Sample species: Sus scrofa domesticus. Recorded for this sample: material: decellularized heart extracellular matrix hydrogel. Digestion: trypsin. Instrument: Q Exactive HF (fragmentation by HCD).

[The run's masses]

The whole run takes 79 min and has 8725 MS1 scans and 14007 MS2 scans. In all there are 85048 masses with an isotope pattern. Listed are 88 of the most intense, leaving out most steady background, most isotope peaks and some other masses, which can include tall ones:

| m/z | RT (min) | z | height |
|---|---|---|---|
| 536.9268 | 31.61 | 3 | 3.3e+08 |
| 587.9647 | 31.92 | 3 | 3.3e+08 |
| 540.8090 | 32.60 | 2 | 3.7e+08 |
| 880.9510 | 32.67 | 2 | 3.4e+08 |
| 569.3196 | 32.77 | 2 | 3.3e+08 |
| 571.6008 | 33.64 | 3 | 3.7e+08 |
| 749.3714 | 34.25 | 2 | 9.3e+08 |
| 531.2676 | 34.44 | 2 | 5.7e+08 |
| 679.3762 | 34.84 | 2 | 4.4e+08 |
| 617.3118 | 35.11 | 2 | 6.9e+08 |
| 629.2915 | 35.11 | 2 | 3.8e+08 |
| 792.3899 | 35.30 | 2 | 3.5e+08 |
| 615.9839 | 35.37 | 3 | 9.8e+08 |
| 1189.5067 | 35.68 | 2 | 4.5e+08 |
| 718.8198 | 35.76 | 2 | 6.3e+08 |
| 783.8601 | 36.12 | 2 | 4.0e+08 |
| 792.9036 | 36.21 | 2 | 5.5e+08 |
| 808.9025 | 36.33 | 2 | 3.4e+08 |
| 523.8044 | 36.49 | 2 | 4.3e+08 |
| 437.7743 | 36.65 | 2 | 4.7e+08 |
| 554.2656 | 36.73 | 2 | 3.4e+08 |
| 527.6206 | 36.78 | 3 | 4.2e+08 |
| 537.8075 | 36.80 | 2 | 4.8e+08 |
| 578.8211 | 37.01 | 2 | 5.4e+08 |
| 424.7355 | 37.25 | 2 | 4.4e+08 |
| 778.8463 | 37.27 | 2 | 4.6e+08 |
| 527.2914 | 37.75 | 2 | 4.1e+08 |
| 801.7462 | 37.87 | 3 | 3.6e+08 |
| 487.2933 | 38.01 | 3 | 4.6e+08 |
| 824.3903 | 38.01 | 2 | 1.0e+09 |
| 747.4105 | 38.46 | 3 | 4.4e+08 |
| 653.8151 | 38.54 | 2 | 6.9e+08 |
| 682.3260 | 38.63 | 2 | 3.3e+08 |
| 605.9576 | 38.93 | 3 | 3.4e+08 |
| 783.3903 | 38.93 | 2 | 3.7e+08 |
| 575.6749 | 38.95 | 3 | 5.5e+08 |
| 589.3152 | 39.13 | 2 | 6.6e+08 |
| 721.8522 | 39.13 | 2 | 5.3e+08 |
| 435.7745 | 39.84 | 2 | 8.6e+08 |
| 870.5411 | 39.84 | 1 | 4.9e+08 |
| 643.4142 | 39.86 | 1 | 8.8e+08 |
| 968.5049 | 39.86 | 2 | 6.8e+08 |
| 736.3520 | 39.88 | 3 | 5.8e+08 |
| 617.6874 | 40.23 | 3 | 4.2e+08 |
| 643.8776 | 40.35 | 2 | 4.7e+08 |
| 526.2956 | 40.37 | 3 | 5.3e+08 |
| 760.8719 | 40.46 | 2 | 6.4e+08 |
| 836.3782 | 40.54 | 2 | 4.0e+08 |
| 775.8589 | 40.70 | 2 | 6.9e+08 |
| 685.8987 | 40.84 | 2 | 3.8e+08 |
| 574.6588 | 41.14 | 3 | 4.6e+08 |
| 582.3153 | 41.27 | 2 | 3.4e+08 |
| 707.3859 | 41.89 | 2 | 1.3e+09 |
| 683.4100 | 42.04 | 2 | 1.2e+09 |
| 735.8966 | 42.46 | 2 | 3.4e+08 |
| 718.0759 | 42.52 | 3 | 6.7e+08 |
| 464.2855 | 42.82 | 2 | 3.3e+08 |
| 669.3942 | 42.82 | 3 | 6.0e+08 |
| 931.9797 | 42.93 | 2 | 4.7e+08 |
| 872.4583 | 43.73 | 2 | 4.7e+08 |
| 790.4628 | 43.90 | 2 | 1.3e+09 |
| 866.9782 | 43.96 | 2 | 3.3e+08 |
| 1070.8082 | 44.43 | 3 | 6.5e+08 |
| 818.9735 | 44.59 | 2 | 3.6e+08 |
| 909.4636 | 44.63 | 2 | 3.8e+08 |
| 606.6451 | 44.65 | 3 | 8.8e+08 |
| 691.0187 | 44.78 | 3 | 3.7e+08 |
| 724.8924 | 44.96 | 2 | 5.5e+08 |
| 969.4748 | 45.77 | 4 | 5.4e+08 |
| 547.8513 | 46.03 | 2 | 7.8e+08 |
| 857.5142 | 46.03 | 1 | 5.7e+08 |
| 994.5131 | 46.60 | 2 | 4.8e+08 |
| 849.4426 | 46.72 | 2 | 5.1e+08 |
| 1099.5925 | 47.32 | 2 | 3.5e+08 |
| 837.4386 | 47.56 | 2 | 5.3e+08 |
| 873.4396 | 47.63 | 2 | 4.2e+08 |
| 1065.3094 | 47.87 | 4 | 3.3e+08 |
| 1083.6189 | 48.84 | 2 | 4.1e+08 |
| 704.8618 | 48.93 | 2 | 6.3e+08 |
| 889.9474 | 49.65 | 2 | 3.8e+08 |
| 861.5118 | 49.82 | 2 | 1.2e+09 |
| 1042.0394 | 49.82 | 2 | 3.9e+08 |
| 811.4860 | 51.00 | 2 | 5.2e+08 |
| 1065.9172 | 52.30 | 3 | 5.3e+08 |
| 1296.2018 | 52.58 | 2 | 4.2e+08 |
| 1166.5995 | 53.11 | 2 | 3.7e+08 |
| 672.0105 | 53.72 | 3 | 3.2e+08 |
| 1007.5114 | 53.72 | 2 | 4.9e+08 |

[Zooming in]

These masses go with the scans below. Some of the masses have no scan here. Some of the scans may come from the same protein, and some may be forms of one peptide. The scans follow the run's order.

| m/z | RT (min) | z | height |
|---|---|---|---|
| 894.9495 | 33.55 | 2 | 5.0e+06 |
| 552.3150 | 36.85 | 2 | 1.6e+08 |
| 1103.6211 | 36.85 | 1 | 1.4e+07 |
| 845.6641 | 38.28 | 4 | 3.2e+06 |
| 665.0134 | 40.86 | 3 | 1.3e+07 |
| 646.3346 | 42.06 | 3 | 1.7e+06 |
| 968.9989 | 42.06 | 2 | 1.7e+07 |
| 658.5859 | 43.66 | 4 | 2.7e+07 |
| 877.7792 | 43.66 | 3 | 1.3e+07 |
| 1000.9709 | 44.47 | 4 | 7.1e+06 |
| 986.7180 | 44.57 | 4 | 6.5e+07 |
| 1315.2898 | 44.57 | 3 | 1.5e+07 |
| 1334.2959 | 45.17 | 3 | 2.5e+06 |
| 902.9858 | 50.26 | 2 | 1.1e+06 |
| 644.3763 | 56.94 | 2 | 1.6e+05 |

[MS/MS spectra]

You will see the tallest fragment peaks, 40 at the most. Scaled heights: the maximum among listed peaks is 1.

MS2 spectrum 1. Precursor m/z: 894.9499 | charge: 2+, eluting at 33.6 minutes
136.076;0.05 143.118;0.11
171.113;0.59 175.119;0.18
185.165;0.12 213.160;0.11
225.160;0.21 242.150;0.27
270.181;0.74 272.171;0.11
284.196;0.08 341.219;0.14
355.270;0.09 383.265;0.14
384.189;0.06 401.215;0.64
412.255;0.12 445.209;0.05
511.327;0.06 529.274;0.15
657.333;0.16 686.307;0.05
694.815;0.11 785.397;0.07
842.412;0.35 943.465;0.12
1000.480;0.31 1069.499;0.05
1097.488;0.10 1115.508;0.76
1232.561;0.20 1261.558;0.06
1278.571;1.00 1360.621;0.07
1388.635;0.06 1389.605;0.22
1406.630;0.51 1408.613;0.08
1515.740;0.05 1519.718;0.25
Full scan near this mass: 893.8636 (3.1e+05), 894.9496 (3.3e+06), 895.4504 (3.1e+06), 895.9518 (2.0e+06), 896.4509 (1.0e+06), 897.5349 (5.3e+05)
What each peak is: y(1) +R at 175.119 | y(3) +PE at 401.215 | y(4) +Q at 529.274 | y(5) +Q at 657.333 | y(6) +Q at 785.397 | y(7) +G at 842.412 | y(8) +T at 943.465 | y(9) +G at 1000.480 | y(10) +S[Formyl] at 1115.508 | y(11) +Y at 1278.571 | y(12) +Q at 1406.630 | y(13) +L at 1519.718 | b(2) +VA at 171.113 | b(3) +V at 270.181 | b(4) +L at 383.265 | b(5) +Q at 511.327 | y(3)-NH3 at 384.189 | y(12)-NH3 at 1389.605 | y(12)-H2O(2+) at 694.815 | a(2) at 143.118 | a(4) at 355.270 | internal VL-CO at 185.165 | internal VL at 213.160 | internal LQ at 242.150 | internal AVL at 284.196 | internal VLQ at 341.219 | internal AVLQ at 412.255 | imm(Y) at 136.076
Candidates: {"VAVLQYS[Formyl]GTGQQQPER": "90%"}
From: Collagen alpha-1(VI) chain (A0A480QX91)

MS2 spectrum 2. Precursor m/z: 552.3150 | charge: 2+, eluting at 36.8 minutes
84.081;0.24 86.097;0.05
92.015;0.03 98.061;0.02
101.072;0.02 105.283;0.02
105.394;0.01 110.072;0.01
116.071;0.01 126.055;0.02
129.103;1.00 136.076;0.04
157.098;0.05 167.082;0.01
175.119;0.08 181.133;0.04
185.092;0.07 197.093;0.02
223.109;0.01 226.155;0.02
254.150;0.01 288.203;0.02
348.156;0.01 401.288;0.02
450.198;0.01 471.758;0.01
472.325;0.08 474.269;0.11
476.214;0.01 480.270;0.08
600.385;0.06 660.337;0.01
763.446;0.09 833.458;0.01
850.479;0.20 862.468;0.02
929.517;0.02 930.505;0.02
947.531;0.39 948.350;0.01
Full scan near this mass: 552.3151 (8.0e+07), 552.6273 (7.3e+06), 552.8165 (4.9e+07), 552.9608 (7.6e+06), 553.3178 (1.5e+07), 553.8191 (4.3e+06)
What each peak is: y(1) +R at 175.119 | y(2) +L at 288.203 | y(3) +L at 401.288 | y(4) +A at 472.325 | y(5) +Q at 600.385 | y(6) +Y at 763.446 | y(7) +S at 850.479 | y(8) +P at 947.531 | y(8)(2+) at 474.269 | b(1) +[Carbamidomethyl]-V at 157.098 | b(2) +P at 254.150 | b(8) at 929.517 | y(7)-NH3 at 833.458 | y(8)-NH3 at 930.505 | a(1) at 129.103 | a(2) at 226.155 | internal PS-H2O at 167.082 | internal PS at 185.092 | internal PSY at 348.156 | internal SYQA at 450.198 | internal PSYQ at 476.214 | internal PSYQAL at 660.337 | imm(L/I) at 86.097 | imm(Q) at 101.072 | imm(Y) at 136.076
Candidates: {"[Carbamidomethyl]-VPSYQALLR": "85%"}
From: Collagen alpha-1(VI) chain (A0A480QX91)

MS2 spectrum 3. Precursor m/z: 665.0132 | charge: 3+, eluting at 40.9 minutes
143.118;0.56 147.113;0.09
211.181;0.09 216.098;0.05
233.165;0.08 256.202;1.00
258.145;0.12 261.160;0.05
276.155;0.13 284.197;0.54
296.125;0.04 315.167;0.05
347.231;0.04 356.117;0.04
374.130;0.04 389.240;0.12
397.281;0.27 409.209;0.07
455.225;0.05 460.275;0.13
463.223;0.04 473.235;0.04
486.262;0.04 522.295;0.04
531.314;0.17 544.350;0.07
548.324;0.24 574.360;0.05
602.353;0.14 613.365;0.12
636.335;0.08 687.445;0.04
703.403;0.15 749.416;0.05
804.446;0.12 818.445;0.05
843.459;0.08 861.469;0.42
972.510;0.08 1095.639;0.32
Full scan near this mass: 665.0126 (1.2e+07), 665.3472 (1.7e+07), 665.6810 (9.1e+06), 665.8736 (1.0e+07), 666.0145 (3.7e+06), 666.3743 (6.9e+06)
What each peak is: y(1) +K at 147.113 | y(2) +E at 276.155 | y(3) +I at 389.240 | y(4) +A at 460.275 | y(5) +A at 531.314 | y(6) +A at 602.353 | y(7) +T at 703.403 | y(8) +T at 804.446 | y(9) +G at 861.469 | b(2) +[Carbamidomethyl]-LL at 284.197 | b(3) +L at 397.281 | b(4) +F at 544.350 | y(2)-H2O at 258.145 | y(9)-H2O at 843.459 | y(10)-NH3 at 972.510 | y(10)-H2O(2+) at 486.262 | a(1) at 143.118 | a(2) at 256.202 | internal SQ at 216.098 | internal LF-CO at 233.165 | internal LF at 261.160 | internal TAAA at 315.167 | internal SDGN at 374.130
Candidates: {"[Carbamidomethyl]-LLLFSDGNSQGTTAAAIEK": "70%"}
From: Collagen alpha-1(VI) chain (A0A480QX91), if the peptide is right

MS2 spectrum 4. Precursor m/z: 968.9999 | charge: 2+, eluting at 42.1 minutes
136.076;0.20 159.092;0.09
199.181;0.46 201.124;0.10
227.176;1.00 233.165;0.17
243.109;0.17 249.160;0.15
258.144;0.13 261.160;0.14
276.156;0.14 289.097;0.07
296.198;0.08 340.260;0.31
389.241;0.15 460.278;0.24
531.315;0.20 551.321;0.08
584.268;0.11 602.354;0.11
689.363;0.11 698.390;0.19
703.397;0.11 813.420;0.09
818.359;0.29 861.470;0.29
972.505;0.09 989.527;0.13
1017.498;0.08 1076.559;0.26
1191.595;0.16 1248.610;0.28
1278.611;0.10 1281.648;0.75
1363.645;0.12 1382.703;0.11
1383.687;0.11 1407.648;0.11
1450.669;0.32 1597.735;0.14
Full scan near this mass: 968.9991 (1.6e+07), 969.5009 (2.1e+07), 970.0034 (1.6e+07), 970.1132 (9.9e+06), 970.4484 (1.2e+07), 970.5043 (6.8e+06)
What each peak is: y(2) +EK at 276.156 | y(3) +I at 389.241 | y(4) +A at 460.278 | y(5) +A at 531.315 | y(6) +A at 602.354 | y(7) +T at 703.397 | y(9) +GT at 861.470 | y(10) +Q at 989.527 | y(11) +S at 1076.559 | y(12) +N[Deamidated] at 1191.595 | y(13) +G at 1248.610 | y(14) +D at 1363.645 | y(15) +S at 1450.669 | y(16) +F at 1597.735 | b(2) +LL at 227.176 | b(3) +L at 340.260 | y(2)-H2O at 258.144 | y(10)-NH3 at 972.505 | a(2) at 199.181 | internal LF-CO at 233.165 | internal LF at 261.160
Candidates: {"LLLFSDGN[Deamidated]SQGTTAAAIEK": "99%"}
From: Collagen alpha-1(VI) chain (A0A480QX91)

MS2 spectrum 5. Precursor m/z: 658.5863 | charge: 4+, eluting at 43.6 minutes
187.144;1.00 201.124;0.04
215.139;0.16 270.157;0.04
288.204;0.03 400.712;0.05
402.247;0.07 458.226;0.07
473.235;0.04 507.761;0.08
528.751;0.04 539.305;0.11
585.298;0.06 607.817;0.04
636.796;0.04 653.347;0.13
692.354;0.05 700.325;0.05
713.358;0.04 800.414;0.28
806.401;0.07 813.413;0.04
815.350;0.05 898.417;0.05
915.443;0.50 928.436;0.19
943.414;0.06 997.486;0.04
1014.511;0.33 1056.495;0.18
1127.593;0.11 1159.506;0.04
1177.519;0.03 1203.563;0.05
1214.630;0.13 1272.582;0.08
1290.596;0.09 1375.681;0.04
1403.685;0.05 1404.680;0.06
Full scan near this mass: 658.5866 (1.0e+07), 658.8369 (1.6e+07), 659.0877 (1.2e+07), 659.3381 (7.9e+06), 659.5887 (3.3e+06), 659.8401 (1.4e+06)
What each peak is: y(2) +IR at 288.204 | y(3) +N at 402.247 | y(4) +H at 539.305 | y(4)(2+) at 270.157 | y(5) +N at 653.347 | y(6) +F at 800.414 | y(6)(2+) at 400.712 | y(7) +D at 915.443 | y(7)(2+) at 458.226 | y(8) +V at 1014.511 | y(8)(2+) at 507.761 | y(9) +L at 1127.593 | y(10) +S at 1214.630 | y(10)(2+) at 607.817 | y(20)(3+) at 806.401 | b(2) +TI at 215.139 | y(7)-NH3 at 898.417 | y(8)-NH3 at 997.486 | a(2) at 187.144 | internal SL at 201.124
Candidates: {"TILDDLRAEDQFSLVDFNHNIR": "90%"}
From: Inter-alpha-trypsin inhibitor heavy chain H2 (ITIH2, O02668)

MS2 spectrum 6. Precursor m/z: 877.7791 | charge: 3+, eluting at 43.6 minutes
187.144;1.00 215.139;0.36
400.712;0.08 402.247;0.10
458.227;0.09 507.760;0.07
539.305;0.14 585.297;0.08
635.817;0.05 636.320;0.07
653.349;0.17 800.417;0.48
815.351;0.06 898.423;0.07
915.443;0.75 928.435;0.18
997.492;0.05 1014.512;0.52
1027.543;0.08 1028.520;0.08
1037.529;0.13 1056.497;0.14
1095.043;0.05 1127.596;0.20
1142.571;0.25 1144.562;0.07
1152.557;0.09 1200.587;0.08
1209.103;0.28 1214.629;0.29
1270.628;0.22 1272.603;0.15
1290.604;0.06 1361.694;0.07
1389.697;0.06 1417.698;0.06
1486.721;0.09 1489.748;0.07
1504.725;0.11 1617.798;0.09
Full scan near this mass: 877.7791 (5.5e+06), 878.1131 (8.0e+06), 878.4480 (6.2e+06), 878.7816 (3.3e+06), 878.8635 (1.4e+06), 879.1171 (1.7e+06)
The same neutral mass as scan 5, at another charge and at about the same time. Recurring here: that scan's y(6), y(6)(2+), y(7), y(7)(2+), y(8), y(8)(2+), y(9) and y(10).
What each peak is: y(3) +NIR at 402.247 | y(4) +H at 539.305 | y(5) +N at 653.349 | y(6) +F at 800.417 | y(6)(2+) at 400.712 | y(7) +D at 915.443 | y(7)(2+) at 458.227 | y(8) +V at 1014.512 | y(8)(2+) at 507.760 | y(9) +L at 1127.596 | y(10) +S at 1214.629 | y(11) +F at 1361.694 | y(12) +Q at 1489.748 | y(17)(2+) at 1037.529 | y(18)(2+) +D at 1095.043 | y(19)(2+) +D at 1152.557 | y(20)(2+) +L at 1209.103 | b(2) +TI at 215.139 | b(9) at 1027.543 | b(10) +D at 1142.571 | b(11) +Q at 1270.628 | b(11)(2+) at 635.817 | b(12) +F at 1417.698 | b(13) +S at 1504.725 | y(5)-NH3 at 636.320 | y(7)-NH3 at 898.423 | y(8)-NH3 at 997.492 | y(17)-H2O(2+) at 1028.520 | y(20)-NH3(2+) at 1200.587 | b(13)-H2O at 1486.721 | a(2) at 187.144 | a(12) at 1389.697
Candidates: {"TILDDLRAEDQFSLVDFNHNIR": "99%"}
From: Inter-alpha-trypsin inhibitor heavy chain H2 (ITIH2, O02668)

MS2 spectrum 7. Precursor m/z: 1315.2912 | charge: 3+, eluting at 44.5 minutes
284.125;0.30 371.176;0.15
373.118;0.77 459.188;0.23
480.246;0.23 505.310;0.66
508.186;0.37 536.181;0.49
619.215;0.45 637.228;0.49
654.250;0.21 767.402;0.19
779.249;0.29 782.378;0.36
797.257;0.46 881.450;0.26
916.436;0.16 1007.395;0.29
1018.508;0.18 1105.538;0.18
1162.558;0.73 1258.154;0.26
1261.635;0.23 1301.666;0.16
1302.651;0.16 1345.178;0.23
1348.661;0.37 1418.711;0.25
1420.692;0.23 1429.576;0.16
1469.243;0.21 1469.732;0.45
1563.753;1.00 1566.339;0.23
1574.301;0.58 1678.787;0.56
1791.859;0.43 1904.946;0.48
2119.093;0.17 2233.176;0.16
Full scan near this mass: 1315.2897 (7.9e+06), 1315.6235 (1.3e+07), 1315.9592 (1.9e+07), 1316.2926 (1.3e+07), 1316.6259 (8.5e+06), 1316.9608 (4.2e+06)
What each peak is: y(4) at 505.310 | y(6) +FD at 767.402 | y(7) +N at 881.450 | y(8) +H at 1018.508 | y(9) +S at 1105.538 | y(10) +G at 1162.558 | y(11) +V at 1261.635 | y(12) +S at 1348.661 | y(15) +GSA at 1563.753 | y(15)(2+) at 782.378 | y(16) +D at 1678.787 | y(17) +L at 1791.859 | y(18) +L at 1904.946 | y(20) +TI at 2119.093 | y(24)(2+) at 1258.154 | y(25)(2+) +S at 1301.666 | y(26)(2+) +S at 1345.178 | y(27)(2+) +F at 1418.711 | y(28)(2+) +T at 1469.243 | y(30)(2+) +PI at 1574.301 | b(3) +C[Carbamidomethyl]PD at 373.118 | b(4) +Y at 536.181 | b(5) +T at 637.228 | b(6) +C[Carbamidomethyl] at 797.257 | b(8) +PI at 1007.395 | b(12) at 1429.576 | b(5)-H2O at 619.215 | b(6)-H2O at 779.249 | a(4) at 508.186 | internal PAD at 284.125 | internal C[Carbamidomethyl]PI at 371.176 | y(28)(2+) 13C at 1469.732
Candidates: {"C[Carbamidomethyl]PDYTC[Carbamidomethyl]PITFSSPADITILLDGSASVGSHNFDTTKR": "99%"}
From: Collagen alpha-1(VI) chain (A0A480QX91)

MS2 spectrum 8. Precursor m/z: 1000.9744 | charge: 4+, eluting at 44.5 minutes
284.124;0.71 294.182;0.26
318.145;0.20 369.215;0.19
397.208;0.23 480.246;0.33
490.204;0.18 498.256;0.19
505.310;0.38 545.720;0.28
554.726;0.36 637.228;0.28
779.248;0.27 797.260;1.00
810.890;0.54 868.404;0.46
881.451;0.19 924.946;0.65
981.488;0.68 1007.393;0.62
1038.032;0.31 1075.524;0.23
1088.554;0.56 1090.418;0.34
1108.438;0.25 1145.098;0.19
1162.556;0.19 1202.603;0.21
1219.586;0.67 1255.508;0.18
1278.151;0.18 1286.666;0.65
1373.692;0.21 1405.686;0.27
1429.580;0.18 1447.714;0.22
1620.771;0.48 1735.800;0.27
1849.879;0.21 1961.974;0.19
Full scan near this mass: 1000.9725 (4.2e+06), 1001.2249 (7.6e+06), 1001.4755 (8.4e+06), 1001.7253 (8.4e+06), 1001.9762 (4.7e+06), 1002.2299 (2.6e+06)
Compared with scan 7, this peptide measures about 57.02 Da heavier. Shared peaks include scan 7's b(5), b(6), b(8), b(12), y(4) and y(7). Moved by the same mass: that scan's y(8) to 1075.524, y(9) to 1162.556, y(10) to 1219.586, y(12) to 1405.686, y(15) to 1620.771.
What each peak is: y(4) at 505.310 | y(7) +NFD at 881.451 | y(8) +H[Carbamidomethyl] at 1075.524 | y(9) +S at 1162.556 | y(10) +G at 1219.586 | y(12) +SV at 1405.686 | y(15) +GSA at 1620.771 | y(15)(2+) at 810.890 | y(16) +D at 1735.800 | y(16)(2+) at 868.404 | y(17)(2+) +L at 924.946 | y(18) +L at 1961.974 | y(18)(2+) at 981.488 | y(19)(2+) +I at 1038.032 | y(20)(2+) +T at 1088.554 | y(21)(2+) +I at 1145.098 | y(22)(2+) +D at 1202.603 | y(24)(2+) +PA at 1286.666 | y(26)(2+) +SS at 1373.692 | b(5) at 637.228 | b(6) +C[Carbamidomethyl] at 797.260 | b(8) +PI at 1007.393 | b(9) +T at 1108.438 | b(10) +F at 1255.508 | b(12) +SS at 1429.580 | y(24)-NH3(2+) at 1278.151 | b(6)-H2O at 779.248 | internal PAD at 284.124 | internal PADI at 397.208 | internal PADIT at 498.256
Candidates: {"C[Carbamidomethyl]PDYTC[Carbamidomethyl]PITFSSPADITILLDGSASVGSH[Carbamidomethyl]NFDTTKR": "75%", "PC[Carbamidomethyl]DYTC[Carbamidomethyl]PITFSSPADITILLDGSASVGSH[Carbamidomethyl]NFDTTKR": "10%"}
The peaks leave doubt about the order of one residue pair.
From: Collagen alpha-1(VI) chain (A0A480QX91), if the peptide is right

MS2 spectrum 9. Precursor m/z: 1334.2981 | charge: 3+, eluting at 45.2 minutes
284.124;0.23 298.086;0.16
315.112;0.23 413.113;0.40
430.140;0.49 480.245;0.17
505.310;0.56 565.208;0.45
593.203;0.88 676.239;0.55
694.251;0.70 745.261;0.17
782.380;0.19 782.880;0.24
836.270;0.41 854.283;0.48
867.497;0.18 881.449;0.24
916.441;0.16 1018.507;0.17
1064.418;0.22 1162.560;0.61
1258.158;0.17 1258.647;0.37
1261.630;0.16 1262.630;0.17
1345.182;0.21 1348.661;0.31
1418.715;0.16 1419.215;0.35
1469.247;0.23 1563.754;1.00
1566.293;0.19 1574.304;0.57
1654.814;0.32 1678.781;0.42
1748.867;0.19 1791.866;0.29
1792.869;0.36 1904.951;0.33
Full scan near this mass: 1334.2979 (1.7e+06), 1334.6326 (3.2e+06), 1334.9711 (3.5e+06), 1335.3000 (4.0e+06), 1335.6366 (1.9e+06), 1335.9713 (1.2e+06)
Compared with scan 7, the neutral mass is about 57.02 Da heavier. The peaks in common include that scan's y(15)(2+), y(16), y(17), y(18), y(26)(2+), y(27)(2+), y(28)(2+) and y(30)(2+). Moved by the same mass: scan 7's b(3) to 430.140, b(4) to 593.203, b(5) to 694.251, b(6) to 854.283, b(8) to 1064.418.
What each peak is: y(4) at 505.310 | y(7) +NFD at 881.449 | y(8) +H at 1018.507 | y(10) +GS at 1162.560 | y(11) +V at 1261.630 | y(12) +S at 1348.661 | y(15) +GSA at 1563.754 | y(15)(2+) at 782.380 | y(16) +D at 1678.781 | y(17) +L at 1791.866 | y(18) +L at 1904.951 | y(26)(2+) at 1345.182 | y(27)(2+) +F at 1418.715 | y(28)(2+) +T at 1469.247 | y(30)(2+) +PI at 1574.304 | b(2) +[Carbamidomethyl]-C[Carbamidomethyl]P at 315.112 | b(3) +D at 430.140 | b(4) +Y at 593.203 | b(5) +T at 694.251 | b(6) +C[Carbamidomethyl] at 854.283 | b(8) +PI at 1064.418 | b(5)-H2O at 676.239 | b(6)-H2O at 836.270 | a(4) at 565.208 | internal PAD at 284.124 | y(15)(2+) 13C at 782.880 | y(11) 13C at 1262.630 | y(27)(2+) 13C at 1419.215 | y(17) 13C at 1792.869
Candidates: {"[Carbamidomethyl]-C[Carbamidomethyl]PDYTC[Carbamidomethyl]PITFSSPADITILLDGSASVGSHNFDTTKR": "75%"}
From: Collagen alpha-1(VI) chain (A0A480QX91), if the peptide is right

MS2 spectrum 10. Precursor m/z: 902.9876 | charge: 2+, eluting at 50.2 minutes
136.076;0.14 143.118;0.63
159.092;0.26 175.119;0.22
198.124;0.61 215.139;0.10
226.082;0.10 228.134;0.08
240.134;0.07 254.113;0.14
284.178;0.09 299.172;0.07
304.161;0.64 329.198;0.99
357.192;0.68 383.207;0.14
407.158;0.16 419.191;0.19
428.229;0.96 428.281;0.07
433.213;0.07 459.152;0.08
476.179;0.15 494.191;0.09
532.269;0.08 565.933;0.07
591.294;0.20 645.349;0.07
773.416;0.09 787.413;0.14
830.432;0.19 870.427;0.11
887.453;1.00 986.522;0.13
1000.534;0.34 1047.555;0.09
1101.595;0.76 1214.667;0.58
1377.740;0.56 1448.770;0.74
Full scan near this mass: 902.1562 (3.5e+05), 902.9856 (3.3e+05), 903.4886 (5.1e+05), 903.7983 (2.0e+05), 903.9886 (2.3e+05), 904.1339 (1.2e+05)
What each peak is: y(1) +R at 175.119 | y(2) +E at 304.161 | y(3) +D at 419.191 | y(4) +L at 532.269 | y(5) +L at 645.349 | y(6) +Q at 773.416 | y(7) +N at 887.453 | y(8) +I at 1000.534 | y(9) +T at 1101.595 | y(10) +L at 1214.667 | y(11) +Y at 1377.740 | y(12) +A at 1448.770 | b(2) +[Carbamidomethyl]-LW at 357.192 | b(3) +A at 428.229 | b(4) +Y at 591.294 | y(7)-NH3 at 870.427 | b(6)-H2O at 787.413 | a(1) at 143.118 | a(2) at 329.198 | internal LT at 215.139 | internal IN at 228.134 | imm(Y) at 136.076 | imm(W) at 159.092
Candidates: {"[Carbamidomethyl]-LWAYLTINQLLDER": "65%"}
From: Inter-alpha-trypsin inhibitor heavy chain H2 (ITIH2, O02668), if the peptide is right

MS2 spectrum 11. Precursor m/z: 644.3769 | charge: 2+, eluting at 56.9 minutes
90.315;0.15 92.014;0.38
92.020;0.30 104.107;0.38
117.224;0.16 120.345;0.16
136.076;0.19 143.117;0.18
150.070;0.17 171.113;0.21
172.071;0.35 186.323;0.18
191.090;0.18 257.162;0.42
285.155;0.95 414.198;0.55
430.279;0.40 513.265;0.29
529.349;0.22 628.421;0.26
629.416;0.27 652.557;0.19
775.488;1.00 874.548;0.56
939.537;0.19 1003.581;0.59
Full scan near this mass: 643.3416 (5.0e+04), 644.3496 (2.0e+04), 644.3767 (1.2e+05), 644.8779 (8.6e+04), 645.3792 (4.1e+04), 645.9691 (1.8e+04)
What each peak is: y(4) at 430.279 | y(5) +V at 529.349 | y(6) +V at 628.421 | y(7) +F at 775.488 | y(8) +V at 874.548 | y(9) +E at 1003.581 | b(2) +[Carbamyl]-AG at 172.071 | b(3) +L at 285.155 | b(4) +E at 414.198 | b(5) +V at 513.265 | b(9)-H2O at 939.537 | a(3) at 257.162 | internal GL-CO at 143.117 | internal GL at 171.113
Candidates: {"[Carbamyl]-AGLEVFVVVVGR": "90%"}
From: Collagen alpha-1(VI) chain (A0A480QX91)

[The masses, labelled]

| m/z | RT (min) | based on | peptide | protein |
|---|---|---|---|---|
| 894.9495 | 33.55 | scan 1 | VAVLQYS[Formyl]GTGQQQPER | Collagen alpha-1(VI) chain (A0A480QX91) |
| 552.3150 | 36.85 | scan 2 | [Carbamidomethyl]-VPSYQALLR | Collagen alpha-1(VI) chain (A0A480QX91) |
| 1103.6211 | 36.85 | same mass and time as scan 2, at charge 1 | [Carbamidomethyl]-VPSYQALLR | Collagen alpha-1(VI) chain (A0A480QX91) |
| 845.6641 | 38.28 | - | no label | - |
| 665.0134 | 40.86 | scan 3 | [Carbamidomethyl]-LLLFSDGNSQGTTAAAIEK (uncertain) | Collagen alpha-1(VI) chain (A0A480QX91), if the peptide is right |
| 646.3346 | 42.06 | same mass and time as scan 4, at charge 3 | LLLFSDGN[Deamidated]SQGTTAAAIEK | Collagen alpha-1(VI) chain (A0A480QX91) |
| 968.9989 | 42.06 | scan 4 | LLLFSDGN[Deamidated]SQGTTAAAIEK | Collagen alpha-1(VI) chain (A0A480QX91) |
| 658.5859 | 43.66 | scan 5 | TILDDLRAEDQFSLVDFNHNIR | ITIH2 |
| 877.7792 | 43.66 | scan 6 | TILDDLRAEDQFSLVDFNHNIR | ITIH2 |
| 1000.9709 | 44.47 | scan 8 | C[Carbamidomethyl]PDYTC[Carbamidomethyl]PITFSSPADITILLDGSASVGSH[Carbamidomethyl]NFDTTKR (uncertain) | Collagen alpha-1(VI) chain (A0A480QX91), if the peptide is right |
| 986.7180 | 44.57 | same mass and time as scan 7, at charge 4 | C[Carbamidomethyl]PDYTC[Carbamidomethyl]PITFSSPADITILLDGSASVGSHNFDTTKR | Collagen alpha-1(VI) chain (A0A480QX91) |
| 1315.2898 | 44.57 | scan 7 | C[Carbamidomethyl]PDYTC[Carbamidomethyl]PITFSSPADITILLDGSASVGSHNFDTTKR | Collagen alpha-1(VI) chain (A0A480QX91) |
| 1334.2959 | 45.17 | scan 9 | [Carbamidomethyl]-C[Carbamidomethyl]PDYTC[Carbamidomethyl]PITFSSPADITILLDGSASVGSHNFDTTKR (uncertain) | Collagen alpha-1(VI) chain (A0A480QX91), if the peptide is right |
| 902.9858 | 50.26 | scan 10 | [Carbamidomethyl]-LWAYLTINQLLDER (uncertain) | ITIH2, if the peptide is right |
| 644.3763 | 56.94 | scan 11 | [Carbamyl]-AGLEVFVVVVGR | Collagen alpha-1(VI) chain (A0A480QX91) |

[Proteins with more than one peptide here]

- Scans 1, 2, 4, 7 and 11: 5 peptides of Collagen alpha-1(VI) chain (A0A480QX91). These scans cover residues 936-971, 994-1009, 1060-1078, 1086-1097 and 1127-1135 of its 1149 residues. Scans 3, 8 and 9 may belong here too.